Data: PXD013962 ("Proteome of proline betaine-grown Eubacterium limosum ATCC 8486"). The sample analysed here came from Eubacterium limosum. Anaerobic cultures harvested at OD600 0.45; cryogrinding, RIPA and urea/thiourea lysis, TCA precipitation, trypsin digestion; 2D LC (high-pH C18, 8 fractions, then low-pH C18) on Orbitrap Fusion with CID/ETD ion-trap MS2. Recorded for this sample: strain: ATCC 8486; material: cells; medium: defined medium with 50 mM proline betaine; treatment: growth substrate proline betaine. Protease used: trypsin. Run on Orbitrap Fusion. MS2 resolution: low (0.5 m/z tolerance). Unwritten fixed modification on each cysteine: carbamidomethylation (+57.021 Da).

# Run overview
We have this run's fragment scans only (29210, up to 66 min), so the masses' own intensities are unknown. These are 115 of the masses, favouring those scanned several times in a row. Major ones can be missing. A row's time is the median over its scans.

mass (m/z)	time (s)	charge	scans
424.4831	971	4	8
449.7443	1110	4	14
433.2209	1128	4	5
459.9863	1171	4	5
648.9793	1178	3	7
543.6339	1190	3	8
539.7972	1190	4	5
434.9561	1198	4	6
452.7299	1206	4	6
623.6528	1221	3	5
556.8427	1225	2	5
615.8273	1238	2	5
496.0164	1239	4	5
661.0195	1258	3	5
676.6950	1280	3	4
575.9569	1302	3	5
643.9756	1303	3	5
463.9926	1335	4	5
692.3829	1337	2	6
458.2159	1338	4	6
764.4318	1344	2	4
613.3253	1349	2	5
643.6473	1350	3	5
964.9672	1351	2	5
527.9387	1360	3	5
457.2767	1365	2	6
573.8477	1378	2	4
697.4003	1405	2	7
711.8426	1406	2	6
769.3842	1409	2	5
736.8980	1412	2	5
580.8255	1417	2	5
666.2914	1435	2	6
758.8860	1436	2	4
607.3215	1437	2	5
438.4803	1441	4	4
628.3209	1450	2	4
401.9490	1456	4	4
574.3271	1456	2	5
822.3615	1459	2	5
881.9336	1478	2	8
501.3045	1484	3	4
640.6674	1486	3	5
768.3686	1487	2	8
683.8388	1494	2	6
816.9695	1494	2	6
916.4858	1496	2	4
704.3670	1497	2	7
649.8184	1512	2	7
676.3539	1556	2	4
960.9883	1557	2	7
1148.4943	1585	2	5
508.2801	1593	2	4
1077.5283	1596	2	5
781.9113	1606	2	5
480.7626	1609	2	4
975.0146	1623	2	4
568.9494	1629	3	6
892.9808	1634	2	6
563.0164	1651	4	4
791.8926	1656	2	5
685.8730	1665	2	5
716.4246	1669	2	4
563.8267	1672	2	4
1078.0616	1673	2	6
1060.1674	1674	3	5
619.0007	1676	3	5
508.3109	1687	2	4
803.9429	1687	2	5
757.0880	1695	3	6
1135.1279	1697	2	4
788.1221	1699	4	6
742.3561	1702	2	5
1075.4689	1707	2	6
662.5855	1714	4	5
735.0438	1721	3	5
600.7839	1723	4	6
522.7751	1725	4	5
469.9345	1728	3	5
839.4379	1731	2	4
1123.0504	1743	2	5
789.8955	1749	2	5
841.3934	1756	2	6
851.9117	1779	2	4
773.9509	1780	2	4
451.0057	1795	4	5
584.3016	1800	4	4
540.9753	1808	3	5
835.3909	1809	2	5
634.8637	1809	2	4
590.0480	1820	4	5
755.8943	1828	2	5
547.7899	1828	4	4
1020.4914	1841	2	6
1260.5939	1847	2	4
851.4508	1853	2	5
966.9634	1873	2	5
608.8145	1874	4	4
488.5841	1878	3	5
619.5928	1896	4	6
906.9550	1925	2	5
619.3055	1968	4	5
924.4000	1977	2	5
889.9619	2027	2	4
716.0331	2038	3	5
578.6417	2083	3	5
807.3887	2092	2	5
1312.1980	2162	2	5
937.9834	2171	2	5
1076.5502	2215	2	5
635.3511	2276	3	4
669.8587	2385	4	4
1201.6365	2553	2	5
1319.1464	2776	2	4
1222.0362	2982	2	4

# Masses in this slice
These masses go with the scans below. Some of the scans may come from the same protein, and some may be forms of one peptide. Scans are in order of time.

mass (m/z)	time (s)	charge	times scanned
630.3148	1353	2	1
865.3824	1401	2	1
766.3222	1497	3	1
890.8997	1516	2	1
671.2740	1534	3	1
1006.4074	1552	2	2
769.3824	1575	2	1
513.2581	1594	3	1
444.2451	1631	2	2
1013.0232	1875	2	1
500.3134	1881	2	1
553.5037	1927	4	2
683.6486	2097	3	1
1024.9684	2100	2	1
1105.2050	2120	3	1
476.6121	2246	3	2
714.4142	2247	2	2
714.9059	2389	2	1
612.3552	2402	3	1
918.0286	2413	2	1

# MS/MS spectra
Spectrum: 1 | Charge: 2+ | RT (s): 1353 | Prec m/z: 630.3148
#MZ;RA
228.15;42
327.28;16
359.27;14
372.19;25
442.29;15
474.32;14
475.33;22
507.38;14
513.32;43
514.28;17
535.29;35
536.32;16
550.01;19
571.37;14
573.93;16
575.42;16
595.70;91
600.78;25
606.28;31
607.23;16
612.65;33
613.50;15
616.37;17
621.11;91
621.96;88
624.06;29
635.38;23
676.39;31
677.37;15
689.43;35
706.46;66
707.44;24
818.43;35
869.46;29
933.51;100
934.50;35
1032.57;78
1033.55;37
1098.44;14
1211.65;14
Fragment annotation: 359.27 is y3 +LAR; 474.32 is y4 +D; 575.42 is y5 +T; 689.43 is y6 +N; 818.43 is y7 +E; 933.51 is y8 +D; 1032.57 is y9 +V; 573.93 is y10++ +N; 228.15 is b2 +LN; 327.28 is b3 +V; 442.29 is b4 +D; 571.37 is b5 +E; 621.11 is parent-H2O++; 934.50 is y8 isotope; 1033.55 is y9 isotope
Assignment: LNVDENTDLAR [99%]
Source protein: Thioredoxin (B2M23_03015, A0AAC9W259)

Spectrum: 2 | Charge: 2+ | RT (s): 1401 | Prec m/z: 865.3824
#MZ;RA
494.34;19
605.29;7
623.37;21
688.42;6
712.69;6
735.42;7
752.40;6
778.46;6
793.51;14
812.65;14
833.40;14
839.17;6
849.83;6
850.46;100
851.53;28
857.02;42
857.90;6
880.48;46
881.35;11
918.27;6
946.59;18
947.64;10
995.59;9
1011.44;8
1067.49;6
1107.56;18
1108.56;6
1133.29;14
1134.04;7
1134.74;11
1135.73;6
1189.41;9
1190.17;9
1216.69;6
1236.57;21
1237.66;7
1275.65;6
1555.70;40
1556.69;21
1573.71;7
Fragment annotation: 494.34 is y4; 623.37 is y5 +E; 752.40 is y6 +E; 880.48 is y7 +Q; 995.59 is y8 +D; 1573.71 is y14; 735.42 is b7; 850.46 is b8 +D; 1107.56 is b10 +QE; 1236.57 is b11 +E; 1555.70 is b14 +GFD; 605.29 is y5-H2O; 833.40 is b8-NH3; 1275.65 is b12-H2O; 851.53 is b8 isotope; 881.35 is y7 isotope; 1108.56 is b10 isotope; 1237.66 is b11 isotope
Assignment: RGGMAVYDQEEGFDR [99%]
Source protein: Amidophosphoribosyltransferase (B2M23_19160, A0AAC9W4N7)

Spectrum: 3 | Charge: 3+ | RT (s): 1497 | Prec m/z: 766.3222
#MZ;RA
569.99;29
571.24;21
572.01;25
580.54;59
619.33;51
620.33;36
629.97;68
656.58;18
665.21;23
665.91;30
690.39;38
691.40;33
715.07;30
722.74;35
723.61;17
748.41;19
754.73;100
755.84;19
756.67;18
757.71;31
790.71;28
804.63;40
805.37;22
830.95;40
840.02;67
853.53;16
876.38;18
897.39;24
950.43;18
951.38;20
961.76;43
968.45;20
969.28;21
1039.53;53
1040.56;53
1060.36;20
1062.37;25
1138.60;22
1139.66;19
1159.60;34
Fragment annotation: 619.33 is y5; 690.39 is y6 +A; 853.53 is y7 +Y; 968.45 is y8 +D; 1039.53 is y9 +A; 1138.60 is y10 +V; 569.99 is y10++; 1060.36 is b9; 1159.60 is b10 +V; 580.54 is b10++; 629.97 is b11++ +V; 665.21 is b12++ +A; 722.74 is b13++ +D; 804.63 is b14++ +Y; 840.02 is b15++ +A; 897.39 is b16++ +D; 961.76 is b17++ +Q; 1062.37 is b19++ +NS; 950.43 is y8-H2O; 951.38 is y8-NH3; 571.24 is b10-H2O++; 656.58 is b12-H2O++; 1139.66 is y10 isotope
Assignment: EREGDN(+0.98)DENVVADYADQNSR [50%]; EREGDNDEN(+0.98)VVADYADQNSR [40%]
Source protein: Amidophosphoribosyltransferase (B2M23_19160, A0AAC9W4N7)

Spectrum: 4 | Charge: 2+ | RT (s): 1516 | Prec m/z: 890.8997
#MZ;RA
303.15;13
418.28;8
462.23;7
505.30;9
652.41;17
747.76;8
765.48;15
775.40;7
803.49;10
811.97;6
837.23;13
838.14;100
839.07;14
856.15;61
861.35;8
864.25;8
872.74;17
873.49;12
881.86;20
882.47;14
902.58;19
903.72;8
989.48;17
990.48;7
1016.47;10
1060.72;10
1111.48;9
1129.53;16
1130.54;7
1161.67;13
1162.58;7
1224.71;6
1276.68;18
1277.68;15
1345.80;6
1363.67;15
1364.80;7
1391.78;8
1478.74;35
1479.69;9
Fragment annotation: 303.15 is y3 +GAR; 652.41 is y6 +FSN(+0.98); 765.48 is y7 +L; 902.58 is y8 +H; 989.48 is y9 +S; 1060.72 is y10 +A; 1161.67 is y11 +T; 811.97 is y15++; 1016.47 is b10; 1129.53 is b11 +L; 1478.74 is b14 +FSN(+0.98); 775.40 is b8-NH3; 861.35 is b9-H2O; 1111.48 is b11-H2O; 505.30 is b5 or y5; 1276.68 is y12 or b12; 1363.67 is y13 or b13; 881.86 is parent-H2O++; 903.72 is y8 isotope; 990.48 is y9 isotope; 1130.54 is b11 isotope; 1162.58 is y11 isotope; 1479.69 is b14 isotope
Assignment: GTQMSDTASHLFSN(+0.98)GAR [98%]
Source protein: Amidophosphoribosyltransferase (B2M23_19160, A0AAC9W4N7)

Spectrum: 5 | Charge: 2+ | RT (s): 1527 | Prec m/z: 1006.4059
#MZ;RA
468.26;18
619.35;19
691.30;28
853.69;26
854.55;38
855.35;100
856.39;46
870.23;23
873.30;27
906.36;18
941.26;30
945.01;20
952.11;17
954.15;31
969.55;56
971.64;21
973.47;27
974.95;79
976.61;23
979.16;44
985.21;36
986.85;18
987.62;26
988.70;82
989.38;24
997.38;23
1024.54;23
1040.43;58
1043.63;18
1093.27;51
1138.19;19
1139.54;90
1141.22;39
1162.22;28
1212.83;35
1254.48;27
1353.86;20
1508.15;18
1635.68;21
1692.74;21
Fragment annotation: 691.30 is y6; 854.55 is y7 +Y; 969.55 is y8 +D; 1040.43 is y9 +A; 1139.54 is y10 +V; 873.30 is b8; 1635.68 is b15; 1692.74 is y15-H2O; 855.35 is b8-H2O; 997.38 is parent-H2O++; 856.39 is b8-H2O isotope
Assignment: EGDNDENVVADYADQN(+0.98)SR [60%]; EGDNDENVVADYADQ(+0.98)NSR [15%]
Source protein: Amidophosphoribosyltransferase (B2M23_19160, A0AAC9W4N7), if the peptide is right

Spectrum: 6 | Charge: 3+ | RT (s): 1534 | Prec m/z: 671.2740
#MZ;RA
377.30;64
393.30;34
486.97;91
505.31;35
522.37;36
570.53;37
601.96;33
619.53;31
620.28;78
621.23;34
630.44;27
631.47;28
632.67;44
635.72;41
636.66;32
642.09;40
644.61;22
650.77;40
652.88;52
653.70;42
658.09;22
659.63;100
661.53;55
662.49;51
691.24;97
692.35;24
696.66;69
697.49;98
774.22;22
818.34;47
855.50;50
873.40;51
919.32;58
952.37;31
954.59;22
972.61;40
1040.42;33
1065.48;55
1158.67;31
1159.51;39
Fragment annotation: 377.30 is y3 +N(+0.98)SR; 505.31 is y4 +Q; 620.28 is y5 +D; 691.24 is y6 +A; 1040.42 is y9 +ADY; 570.53 is y10++ +V; 774.22 is b7; 873.40 is b8 +V; 972.61 is b9 +V; 486.97 is b9++; 522.37 is b10++ +A; 1158.67 is b11 +D; 661.53 is b12++ +Y; 696.66 is b13++ +A; 818.34 is b15++ +DQ; 919.32 is b17++ +N(+0.98)S; 954.59 is b9-H2O; 621.23 is y5 isotope; 692.35 is y6 isotope
Assignment: EGDNDENVVADYADQN(+0.98)SR [90%]
Source protein: Amidophosphoribosyltransferase (B2M23_19160, A0AAC9W4N7)

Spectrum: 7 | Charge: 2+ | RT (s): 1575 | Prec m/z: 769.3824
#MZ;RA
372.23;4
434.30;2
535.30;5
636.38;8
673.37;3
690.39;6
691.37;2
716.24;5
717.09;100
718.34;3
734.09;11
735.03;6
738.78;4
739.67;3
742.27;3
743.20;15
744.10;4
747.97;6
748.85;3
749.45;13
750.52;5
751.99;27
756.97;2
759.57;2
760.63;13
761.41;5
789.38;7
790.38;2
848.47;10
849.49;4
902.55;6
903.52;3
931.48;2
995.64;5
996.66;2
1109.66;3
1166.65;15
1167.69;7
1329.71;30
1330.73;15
Fragment annotation: 434.30 is y3 +VCR; 535.30 is y4 +T; 636.38 is y5 +T; 749.45 is y6 +L; 848.47 is y7 +V; 995.64 is y8 +F; 1109.66 is y9 +N; 1166.65 is y10 +G; 1329.71 is y11 +Y; 734.09 is y12++ +H; 372.23 is b3 +AHY; 690.39 is b6 +GNF; 789.38 is b7 +V; 902.55 is b8 +L; 673.37 is b6-NH3; 760.63 is parent-H2O++; 691.37 is b6 isotope; 750.52 is y6 isotope; 790.38 is b7 isotope; 849.49 is y7 isotope; 903.52 is b8 isotope; 996.66 is y8 isotope; 1167.69 is y10 isotope; 1330.73 is y11 isotope
Assignment: AHYGNFVLTTVCR [99%]
Source protein: Amidophosphoribosyltransferase (B2M23_19160, A0AAC9W4N7)

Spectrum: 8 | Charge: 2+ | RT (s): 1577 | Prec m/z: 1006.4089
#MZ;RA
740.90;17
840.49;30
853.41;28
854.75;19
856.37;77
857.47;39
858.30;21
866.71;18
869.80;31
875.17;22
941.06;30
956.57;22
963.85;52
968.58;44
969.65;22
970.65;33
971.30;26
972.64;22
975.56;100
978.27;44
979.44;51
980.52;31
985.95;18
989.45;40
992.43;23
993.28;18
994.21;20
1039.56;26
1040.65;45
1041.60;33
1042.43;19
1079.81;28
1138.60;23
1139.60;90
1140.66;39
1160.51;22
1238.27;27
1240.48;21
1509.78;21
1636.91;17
Fragment annotation: 1040.65 is y9; 1139.60 is y10 +V; 972.64 is b9; 1041.60 is y9 isotope; 1140.66 is y10 isotope
Assignment: EGDNDENVVADYADQN(+0.98)SR [25%]; EGDN(+0.98)DENVVADYADQNSR [20%]; EGDNDEN(+0.98)VVADYADQNSR [15%]; EGDNDENVVADYADQ(+0.98)NSR [15%]
Source protein: Amidophosphoribosyltransferase (B2M23_19160, A0AAC9W4N7), if the peptide is right

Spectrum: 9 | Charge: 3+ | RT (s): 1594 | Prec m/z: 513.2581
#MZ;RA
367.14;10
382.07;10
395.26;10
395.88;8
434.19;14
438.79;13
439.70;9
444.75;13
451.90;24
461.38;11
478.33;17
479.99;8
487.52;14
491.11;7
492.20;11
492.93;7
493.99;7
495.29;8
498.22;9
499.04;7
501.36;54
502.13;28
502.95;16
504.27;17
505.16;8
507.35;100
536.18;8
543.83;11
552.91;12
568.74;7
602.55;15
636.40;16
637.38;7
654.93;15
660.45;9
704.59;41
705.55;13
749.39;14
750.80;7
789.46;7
The same neutral mass as scan 7, at another charge and at about the same time. Recurring here: scan 7's b7, y3, y5 and y6.
Fragment annotation: 434.19 is y3 +VCR; 636.40 is y5 +TT; 749.39 is y6 +L; 498.22 is y8++ +FV; 789.46 is b7; 395.26 is b7++; 451.90 is b8++ +L; 552.91 is b10++ +TT; 602.55 is b11++ +V; 507.35 is parent-H2O+++; 637.38 is y5 isotope
Assignment: AHYGNFVLTTVCR [95%]
Source protein: Amidophosphoribosyltransferase (B2M23_19160, A0AAC9W4N7)

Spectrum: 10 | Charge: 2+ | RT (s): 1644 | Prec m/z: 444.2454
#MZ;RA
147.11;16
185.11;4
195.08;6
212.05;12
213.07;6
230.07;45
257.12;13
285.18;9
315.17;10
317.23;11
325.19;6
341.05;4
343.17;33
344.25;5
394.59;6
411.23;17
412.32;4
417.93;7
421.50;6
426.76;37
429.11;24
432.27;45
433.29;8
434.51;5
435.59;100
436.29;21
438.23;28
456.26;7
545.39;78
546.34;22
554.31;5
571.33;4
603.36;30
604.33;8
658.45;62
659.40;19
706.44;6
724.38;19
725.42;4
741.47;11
Fragment annotation: 147.11 is y1 +K; 317.23 is y3 +GI; 432.27 is y4 +D; 545.39 is y5 +L; 658.45 is y6 +L; 230.07 is b2 +DN; 343.17 is b3 +L; 456.26 is b4 +L; 571.33 is b5 +D; 741.47 is b7 +GI; 212.05 is b2-H2O; 325.19 is b3-H2O; 438.23 is b4-H2O; 554.31 is b5-NH3; 724.38 is b7-NH3; 315.17 is a3; 435.59 is parent-H2O++; 433.29 is y4 isotope; 546.34 is y5 isotope; 659.40 is y6 isotope; 725.42 is b7-NH3 isotope
Assignment: DNLLDGIK [99%]
Source protein: Amidophosphoribosyltransferase (B2M23_19160, A0AAC9W4N7)

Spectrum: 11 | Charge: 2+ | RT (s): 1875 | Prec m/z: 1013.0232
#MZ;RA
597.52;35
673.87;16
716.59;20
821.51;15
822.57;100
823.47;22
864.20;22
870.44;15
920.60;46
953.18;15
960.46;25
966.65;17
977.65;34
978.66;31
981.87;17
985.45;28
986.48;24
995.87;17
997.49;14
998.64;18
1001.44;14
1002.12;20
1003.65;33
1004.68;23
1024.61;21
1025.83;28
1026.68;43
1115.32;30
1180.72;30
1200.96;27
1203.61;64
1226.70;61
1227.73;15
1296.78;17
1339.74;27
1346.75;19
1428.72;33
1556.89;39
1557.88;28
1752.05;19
Fragment annotation: 597.52 is y5; 822.57 is y7 +PQ; 1024.61 is y9 +SD; 1226.70 is y11 +SD; 1339.74 is y12 +I; 1556.89 is y14 +GC; 864.20 is y16++ +GI; 1001.44 is b10; 1203.61 is b12 +SD; 1428.72 is b14 +PQ; 1752.05 is b17 +PLI; 920.60 is y17++ or y8-NH3; 1003.65 is parent-H2O++; 823.47 is y7 isotope; 1227.73 is y11 isotope; 1557.88 is y14 isotope
Assignment: GQIGIGCISDSDPQPLIVR [99%]
Source protein: Amidophosphoribosyltransferase (B2M23_19160, A0AAC9W4N7)

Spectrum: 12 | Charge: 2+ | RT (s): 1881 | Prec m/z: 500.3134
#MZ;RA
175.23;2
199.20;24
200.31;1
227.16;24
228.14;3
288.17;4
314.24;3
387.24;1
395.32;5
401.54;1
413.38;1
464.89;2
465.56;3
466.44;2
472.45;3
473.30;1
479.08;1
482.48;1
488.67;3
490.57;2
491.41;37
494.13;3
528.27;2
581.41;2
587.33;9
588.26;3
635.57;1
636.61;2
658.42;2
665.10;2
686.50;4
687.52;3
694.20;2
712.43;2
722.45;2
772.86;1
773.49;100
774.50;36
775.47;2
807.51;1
Fragment annotation: 288.17 is y2 +IR; 472.45 is y4 +AL; 587.33 is y5 +D; 686.50 is y6 +V; 773.49 is y7 +S; 227.16 is b2 +LI; 314.24 is b3 +S; 528.27 is b5 +VD; 712.43 is b7 +AL; 395.32 is b4-H2O; 199.20 is a2; 491.41 is parent-H2O++; 473.30 is y4 isotope; 588.26 is y5 isotope; 774.50 is y7 isotope
Assignment: LISVDALIR [99%]
Source protein: Amidophosphoribosyltransferase (B2M23_19160, A0AAC9W4N7)

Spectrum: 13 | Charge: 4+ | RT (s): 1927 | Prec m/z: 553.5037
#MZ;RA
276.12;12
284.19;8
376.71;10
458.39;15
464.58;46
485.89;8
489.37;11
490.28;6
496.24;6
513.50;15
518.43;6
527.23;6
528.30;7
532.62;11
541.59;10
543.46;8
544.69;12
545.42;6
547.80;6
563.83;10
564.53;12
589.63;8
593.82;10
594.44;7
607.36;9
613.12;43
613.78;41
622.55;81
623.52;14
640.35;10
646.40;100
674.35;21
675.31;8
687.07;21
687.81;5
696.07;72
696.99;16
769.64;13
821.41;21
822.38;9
Fragment annotation: 485.89 is y8++; 543.46 is y9++ +D; 593.82 is y10++ +T; 622.55 is y11++ +G; 696.07 is y12++ +F; 464.58 is y12+++; 769.64 is y13++ +F; 613.12 is y16+++ +ADL; 674.35 is b6; 821.41 is b7 +F; 563.83 is b10++ +FGT; 687.07 is y12-H2O++; 276.12 is y2 or b2; 513.50 is b9++ or y13+++; 646.40 is y17+++ or b17+++; 675.31 is b6 isotope; 822.38 is b7 isotope
Assignment: DCVADLFFGTDYHSHLGTR [99%]
Source protein: Amidophosphoribosyltransferase (B2M23_19160, A0AAC9W4N7)

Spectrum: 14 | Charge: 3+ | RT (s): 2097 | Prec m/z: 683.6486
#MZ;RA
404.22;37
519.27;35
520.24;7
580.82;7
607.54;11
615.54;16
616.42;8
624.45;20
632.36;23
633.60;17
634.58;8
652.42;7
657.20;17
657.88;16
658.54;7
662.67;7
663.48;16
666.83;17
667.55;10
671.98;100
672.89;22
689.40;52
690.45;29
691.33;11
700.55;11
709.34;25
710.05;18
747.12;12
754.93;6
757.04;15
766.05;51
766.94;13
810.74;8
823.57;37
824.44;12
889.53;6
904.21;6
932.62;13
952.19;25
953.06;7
Fragment annotation: 404.22 is y3 +PCK; 519.27 is y4 +D; 632.36 is y5 +I; 689.40 is y6 +G; 889.53 is y8 +SI; 810.74 is y14++; 580.82 is b9++; 624.45 is b10++ +S; 709.34 is b12++ +IG; 766.05 is b13++ +I; 823.57 is b14++ +D; 952.19 is b16++ +PC; 615.54 is b10-H2O++; 671.98 is b11-H2O++; 700.55 is b12-H2O++; 757.04 is b13-H2O++; 520.24 is y4 isotope; 690.45 is y6 isotope
Assignment: YHELEDMIESIGIDPCK [99%]
Source protein: Amidophosphoribosyltransferase (B2M23_19160, A0AAC9W4N7)

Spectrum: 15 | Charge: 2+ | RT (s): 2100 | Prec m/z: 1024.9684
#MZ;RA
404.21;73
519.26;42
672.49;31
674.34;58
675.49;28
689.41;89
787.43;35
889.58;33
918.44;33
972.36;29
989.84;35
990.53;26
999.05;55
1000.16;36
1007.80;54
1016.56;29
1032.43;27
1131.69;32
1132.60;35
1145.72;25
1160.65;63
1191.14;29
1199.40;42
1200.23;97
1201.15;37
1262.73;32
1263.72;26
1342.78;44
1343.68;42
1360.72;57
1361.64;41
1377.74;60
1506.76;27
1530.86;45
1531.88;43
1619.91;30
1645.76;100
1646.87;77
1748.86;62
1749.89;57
The same neutral mass as scan 14, at another charge and at about the same time. Recurring here: scan 14's y3, y4, y6 and y8.
Fragment annotation: 404.21 is y3 +PCK; 519.26 is y4 +D; 689.41 is y6 +GI; 889.58 is y8 +SI; 1131.69 is y10 +IE; 1262.73 is y11 +M; 1377.74 is y12 +D; 1506.76 is y13 +E; 1619.91 is y14 +L; 1748.86 is y15 +E; 672.49 is b5; 787.43 is b6 +D; 918.44 is b7 +M; 1160.65 is b9 +IE; 1360.72 is b11 +SI; 1530.86 is b13 +GI; 1645.76 is b14 +D; 1263.72 is y11 isotope; 1361.64 is b11 isotope; 1531.88 is b13 isotope; 1646.87 is b14 isotope; 1749.89 is y15 isotope
Assignment: YHELEDMIESIGIDPCK [99%]
Source protein: Amidophosphoribosyltransferase (B2M23_19160, A0AAC9W4N7)

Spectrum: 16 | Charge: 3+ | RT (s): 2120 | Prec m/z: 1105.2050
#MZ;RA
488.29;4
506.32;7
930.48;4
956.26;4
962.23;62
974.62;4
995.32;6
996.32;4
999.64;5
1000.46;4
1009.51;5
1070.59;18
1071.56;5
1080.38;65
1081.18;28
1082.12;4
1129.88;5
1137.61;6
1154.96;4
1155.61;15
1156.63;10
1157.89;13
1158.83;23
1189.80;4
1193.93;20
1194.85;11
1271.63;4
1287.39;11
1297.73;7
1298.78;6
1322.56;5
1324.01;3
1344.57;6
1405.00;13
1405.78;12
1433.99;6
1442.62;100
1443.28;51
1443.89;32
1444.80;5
Fragment annotation: 506.32 is y4; 1297.73 is y12; 930.48 is y18++; 1080.38 is y21++ +PDS; 1129.88 is y22++ +V; 1157.89 is y23++ +G; 1193.93 is y24++ +A; 1344.57 is y27++ +DSV; 1442.62 is y29++ +PV; 962.23 is y29+++; 999.64 is b10; 1155.61 is b12 +GV; 1154.96 is b24++; 1405.00 is b29++; 488.29 is y4-H2O; 1137.61 is b12-H2O; 1000.46 is b10 isotope; 1156.63 is b12 isotope; 1298.78 is y12 isotope
Assignment: DTDVPVDSVAGVPDSGIAHAIGYANESGIPFSR [90%]
Source protein: Amidophosphoribosyltransferase (B2M23_19160, A0AAC9W4N7)

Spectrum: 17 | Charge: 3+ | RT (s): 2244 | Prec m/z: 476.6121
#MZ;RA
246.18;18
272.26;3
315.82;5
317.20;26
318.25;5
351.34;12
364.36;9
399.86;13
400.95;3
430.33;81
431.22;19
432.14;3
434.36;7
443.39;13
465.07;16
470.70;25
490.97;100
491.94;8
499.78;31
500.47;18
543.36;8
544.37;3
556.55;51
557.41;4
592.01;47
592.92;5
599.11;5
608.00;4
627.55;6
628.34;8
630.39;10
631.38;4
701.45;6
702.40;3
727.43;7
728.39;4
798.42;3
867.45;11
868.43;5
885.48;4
Fragment annotation: 246.18 is y2 +AR; 317.20 is y3 +A; 430.33 is y4 +I; 543.36 is y5 +I; 272.26 is y5++; 630.39 is y6 +S; 315.82 is y6++; 701.45 is y7 +A; 351.34 is y7++; 608.00 is y12++; 628.34 is b6; 727.43 is b7 +V; 364.36 is b7++; 798.42 is b8 +A; 399.86 is b8++; 885.48 is b9 +S; 443.39 is b9++; 499.78 is b10++ +I; 556.55 is b11++ +I; 592.01 is b12++ +A; 627.55 is b13++ +A; 867.45 is b9-H2O; 434.36 is b9-H2O++; 490.97 is b10-H2O++; 470.70 is parent-H2O+++; 431.22 is y4 isotope; 544.37 is y5 isotope; 631.38 is y6 isotope; 702.40 is y7 isotope; 728.39 is b7 isotope
Assignment: VNATELVASIIAAR [99%]
Source protein: Amidophosphoribosyltransferase (B2M23_19160, A0AAC9W4N7)

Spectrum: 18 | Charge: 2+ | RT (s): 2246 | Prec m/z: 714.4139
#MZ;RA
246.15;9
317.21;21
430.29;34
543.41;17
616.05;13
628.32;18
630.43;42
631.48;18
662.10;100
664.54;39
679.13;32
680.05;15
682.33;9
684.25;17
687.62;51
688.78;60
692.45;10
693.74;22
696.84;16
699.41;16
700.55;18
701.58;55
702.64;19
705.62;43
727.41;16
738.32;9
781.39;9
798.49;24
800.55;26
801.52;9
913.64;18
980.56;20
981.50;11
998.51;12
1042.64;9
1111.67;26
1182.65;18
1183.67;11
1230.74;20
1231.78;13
The same neutral mass as scan 17, at another charge and at about the same time. The peaks in common include that scan's b7, b8, y2, y3, y4, y5, y6 and y7.
Fragment annotation: 246.15 is y2 +AR; 317.21 is y3 +A; 430.29 is y4 +I; 543.41 is y5 +I; 630.43 is y6 +S; 701.58 is y7 +A; 800.55 is y8 +V; 913.64 is y9 +L; 1042.64 is y10 +E; 628.32 is b6; 727.41 is b7 +V; 798.49 is b8 +A; 998.51 is b10 +SI; 1111.67 is b11 +I; 1182.65 is b12 +A; 781.39 is b8-NH3; 980.56 is b10-H2O; 699.41 is a7; 705.62 is parent-H2O++; 631.48 is y6 isotope; 702.64 is y7 isotope; 801.52 is y8 isotope; 981.50 is b10-H2O isotope; 1183.67 is b12 isotope
Assignment: VNATELVASIIAAR [99%]
Source protein: Amidophosphoribosyltransferase (B2M23_19160, A0AAC9W4N7)

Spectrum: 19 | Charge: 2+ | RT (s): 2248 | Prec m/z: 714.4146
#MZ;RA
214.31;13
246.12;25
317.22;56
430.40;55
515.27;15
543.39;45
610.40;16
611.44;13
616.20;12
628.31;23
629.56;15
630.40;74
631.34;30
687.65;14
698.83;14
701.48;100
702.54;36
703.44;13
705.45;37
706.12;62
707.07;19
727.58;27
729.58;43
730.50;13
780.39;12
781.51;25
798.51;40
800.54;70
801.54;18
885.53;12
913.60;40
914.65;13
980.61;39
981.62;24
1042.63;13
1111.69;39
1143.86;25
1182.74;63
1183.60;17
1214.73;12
Same neutral mass as scan 17, in a different charge state and at about the same time. Shared peaks include that scan's b8, b9, y2, y3, y4, y5, y6 and y7.
Fragment annotation: 246.12 is y2 +AR; 317.22 is y3 +A; 430.40 is y4 +I; 543.39 is y5 +I; 630.40 is y6 +S; 701.48 is y7 +A; 800.54 is y8 +V; 913.60 is y9 +L; 1042.63 is y10 +E; 1143.86 is y11 +T; 1214.73 is y12 +A; 214.31 is b2 +VN; 515.27 is b5 +ATE; 628.31 is b6 +L; 727.58 is b7 +V; 798.51 is b8 +A; 885.53 is b9 +S; 1111.69 is b11 +II; 1182.74 is b12 +A; 610.40 is b6-H2O; 780.39 is b8-H2O; 781.51 is b8-NH3; 980.61 is b10-H2O; 705.45 is parent-H2O++; 631.34 is y6 isotope; 702.54 is y7 isotope; 801.54 is y8 isotope; 914.65 is y9 isotope; 981.62 is b10-H2O isotope; 1183.60 is b12 isotope
Assignment: VNATELVASIIAAR [99%]
Source protein: Amidophosphoribosyltransferase (B2M23_19160, A0AAC9W4N7)

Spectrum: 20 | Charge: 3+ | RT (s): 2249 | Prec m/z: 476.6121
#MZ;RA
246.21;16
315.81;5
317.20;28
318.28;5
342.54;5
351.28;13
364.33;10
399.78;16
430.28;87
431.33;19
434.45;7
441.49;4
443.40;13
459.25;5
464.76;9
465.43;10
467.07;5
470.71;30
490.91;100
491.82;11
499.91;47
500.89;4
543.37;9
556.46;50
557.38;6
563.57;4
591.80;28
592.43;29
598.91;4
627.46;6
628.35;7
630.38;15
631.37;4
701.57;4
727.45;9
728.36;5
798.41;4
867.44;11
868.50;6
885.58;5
Same precursor as scan 17 and at about the same time. The peaks in common include that scan's y2, y3, y4, y5, y6, y6++, y7 and y7++.
Fragment annotation: 246.21 is y2 +AR; 317.20 is y3 +A; 430.28 is y4 +I; 543.37 is y5 +I; 630.38 is y6 +S; 315.81 is y6++; 701.57 is y7 +A; 351.28 is y7++; 628.35 is b6; 727.45 is b7 +V; 364.33 is b7++; 798.41 is b8 +A; 399.78 is b8++; 885.58 is b9 +S; 443.40 is b9++; 499.91 is b10++ +I; 556.46 is b11++ +I; 591.80 is b12++ +A; 627.46 is b13++ +A; 598.91 is y12-H2O++; 867.44 is b9-H2O; 490.91 is b10-H2O++; 470.71 is parent-H2O+++; 431.33 is y4 isotope; 631.37 is y6 isotope; 728.36 is b7 isotope
Assignment: VNATELVASIIAAR [99%]
Source protein: Amidophosphoribosyltransferase (B2M23_19160, A0AAC9W4N7)

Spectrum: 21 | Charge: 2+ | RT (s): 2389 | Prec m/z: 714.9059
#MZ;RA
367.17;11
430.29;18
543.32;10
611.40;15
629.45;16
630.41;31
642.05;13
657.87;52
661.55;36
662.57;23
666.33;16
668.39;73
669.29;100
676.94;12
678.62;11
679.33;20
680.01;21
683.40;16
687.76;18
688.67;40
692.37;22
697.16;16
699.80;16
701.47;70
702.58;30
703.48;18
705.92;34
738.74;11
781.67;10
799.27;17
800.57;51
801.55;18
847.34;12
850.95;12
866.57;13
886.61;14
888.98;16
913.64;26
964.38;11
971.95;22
Compared with scan 19, this peptide measures about 0.98 Da heavier. Recurring here: that scan's y4, y5, y6, y7, y8 and y9.
Fragment annotation: 430.29 is y4; 543.32 is y5 +I; 630.41 is y6 +S; 701.47 is y7 +A; 800.57 is y8 +V; 913.64 is y9 +L; 629.45 is b6; 886.61 is b9 +VAS; 683.40 is y7-H2O; 611.40 is b6-H2O; 705.92 is parent-H2O++; 702.58 is y7 isotope; 801.55 is y8 isotope
Assignment: VN(+0.98)ATELVASIIAAR [85%]
Source protein: Amidophosphoribosyltransferase (B2M23_19160, A0AAC9W4N7)

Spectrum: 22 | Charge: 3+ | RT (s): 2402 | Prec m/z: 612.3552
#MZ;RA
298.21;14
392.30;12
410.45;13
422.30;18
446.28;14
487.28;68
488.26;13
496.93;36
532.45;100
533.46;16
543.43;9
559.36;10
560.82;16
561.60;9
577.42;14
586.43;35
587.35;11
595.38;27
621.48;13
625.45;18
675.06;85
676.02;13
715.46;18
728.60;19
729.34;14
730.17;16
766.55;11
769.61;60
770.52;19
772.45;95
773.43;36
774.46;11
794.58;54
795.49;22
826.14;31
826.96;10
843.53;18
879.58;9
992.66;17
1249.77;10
Fragment annotation: 487.28 is y5; 586.43 is y6 +V; 715.46 is y7 +E; 772.45 is y8 +G; 843.53 is y9 +A; 422.30 is y9++; 543.43 is y11++ +EI; 769.61 is y15++; 826.14 is y16++ +L; 298.21 is b3 +ALL; 621.48 is b6 +PII; 879.58 is b8 +EE; 992.66 is b9 +I; 496.93 is b9++; 532.45 is b10++ +A; 560.82 is b11++ +G; 1249.77 is b12 +E; 625.45 is b12++; 675.06 is b13++ +V; 488.26 is y5 isotope; 587.35 is y6 isotope; 773.43 is y8 isotope
Assignment: ALLPIIEEIAGEVPATAK [99%]
Source protein: Thioredoxin (B2M23_03015, A0AAC9W259)

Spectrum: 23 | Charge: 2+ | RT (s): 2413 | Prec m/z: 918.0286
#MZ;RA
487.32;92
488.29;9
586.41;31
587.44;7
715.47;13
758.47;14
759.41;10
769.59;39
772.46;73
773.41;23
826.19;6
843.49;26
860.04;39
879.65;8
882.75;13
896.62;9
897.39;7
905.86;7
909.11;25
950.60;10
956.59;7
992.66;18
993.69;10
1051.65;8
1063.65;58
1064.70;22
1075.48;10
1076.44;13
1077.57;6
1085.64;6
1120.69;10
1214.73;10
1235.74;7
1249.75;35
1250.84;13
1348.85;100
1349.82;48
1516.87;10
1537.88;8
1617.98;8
The same neutral mass as scan 22, in a different charge state and at about the same time. Shared peaks include that scan's b12, y5, y6, y7, y8, y9, y15++ and y16++.
Fragment annotation: 487.32 is y5; 586.41 is y6 +V; 715.47 is y7 +E; 772.46 is y8 +G; 843.49 is y9 +A; 956.59 is y10 +I; 1085.64 is y11 +E; 1214.73 is y12 +E; 1537.88 is y15 +PII; 769.59 is y15++; 826.19 is y16++ +L; 882.75 is y17++ +L; 879.65 is b8; 992.66 is b9 +I; 1063.65 is b10 +A; 1120.69 is b11 +G; 1249.75 is b12 +E; 1348.85 is b13 +V; 1516.87 is b15 +PA; 1617.98 is b16 +T; 909.11 is parent-H2O++; 488.29 is y5 isotope; 587.44 is y6 isotope; 773.41 is y8 isotope; 993.69 is b9 isotope; 1064.70 is b10 isotope; 1250.84 is b12 isotope; 1349.82 is b13 isotope
Assignment: ALLPIIEEIAGEVPATAK [99%]
Source protein: Thioredoxin (B2M23_03015, A0AAC9W259)

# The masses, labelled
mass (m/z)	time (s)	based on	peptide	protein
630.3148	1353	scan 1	LNVDENTDLAR	Thioredoxin (A0AAC9W259)
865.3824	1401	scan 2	RGGMAVYDQEEGFDR	Amidophosphoribosyltransferase (A0AAC9W4N7)
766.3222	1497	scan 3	EREGDN(+0.98)DENVVADYADQNSR (site uncertain)	Amidophosphoribosyltransferase (A0AAC9W4N7)
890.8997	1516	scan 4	GTQMSDTASHLFSN(+0.98)GAR	Amidophosphoribosyltransferase (A0AAC9W4N7)
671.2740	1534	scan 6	EGDNDENVVADYADQN(+0.98)SR	Amidophosphoribosyltransferase (A0AAC9W4N7)
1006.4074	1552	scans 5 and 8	EGDNDENVVADYADQN(+0.98)SR (uncertain)	Amidophosphoribosyltransferase (A0AAC9W4N7), if the peptide is right
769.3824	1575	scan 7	AHYGNFVLTTVCR	Amidophosphoribosyltransferase (A0AAC9W4N7)
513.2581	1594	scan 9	AHYGNFVLTTVCR	Amidophosphoribosyltransferase (A0AAC9W4N7)
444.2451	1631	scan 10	DNLLDGIK	Amidophosphoribosyltransferase (A0AAC9W4N7)
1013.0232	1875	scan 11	GQIGIGCISDSDPQPLIVR	Amidophosphoribosyltransferase (A0AAC9W4N7)
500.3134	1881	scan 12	LISVDALIR	Amidophosphoribosyltransferase (A0AAC9W4N7)
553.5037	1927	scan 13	DCVADLFFGTDYHSHLGTR	Amidophosphoribosyltransferase (A0AAC9W4N7)
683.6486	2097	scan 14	YHELEDMIESIGIDPCK	Amidophosphoribosyltransferase (A0AAC9W4N7)
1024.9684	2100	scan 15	YHELEDMIESIGIDPCK	Amidophosphoribosyltransferase (A0AAC9W4N7)
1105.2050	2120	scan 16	DTDVPVDSVAGVPDSGIAHAIGYANESGIPFSR	Amidophosphoribosyltransferase (A0AAC9W4N7)
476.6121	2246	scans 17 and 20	VNATELVASIIAAR	Amidophosphoribosyltransferase (A0AAC9W4N7)
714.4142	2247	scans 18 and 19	VNATELVASIIAAR	Amidophosphoribosyltransferase (A0AAC9W4N7)
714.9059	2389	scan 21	VN(+0.98)ATELVASIIAAR	Amidophosphoribosyltransferase (A0AAC9W4N7)
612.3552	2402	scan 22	ALLPIIEEIAGEVPATAK	Thioredoxin (A0AAC9W259)
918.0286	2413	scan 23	ALLPIIEEIAGEVPATAK	Thioredoxin (A0AAC9W259)

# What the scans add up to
- Scans 1, 22 and 23: 2 peptides of Thioredoxin (B2M23_03015, A0AAC9W259). These scans cover residues 38-55 and 59-69 of its 107 residues.
- Scans 2, 3, 4, 6, 7, 9, 10, 11, 12, 13, 14, 15, 16, 17, 18, 19, 20 and 21: 12 peptides of Amidophosphoribosyltransferase (B2M23_19160, A0AAC9W4N7). These scans cover residues 12-45, 68-99, 126-147, 268-300, 329-337, 351-367, 404-423 and 443-459 of its 469 residues. Scans 5 and 8 may belong here too.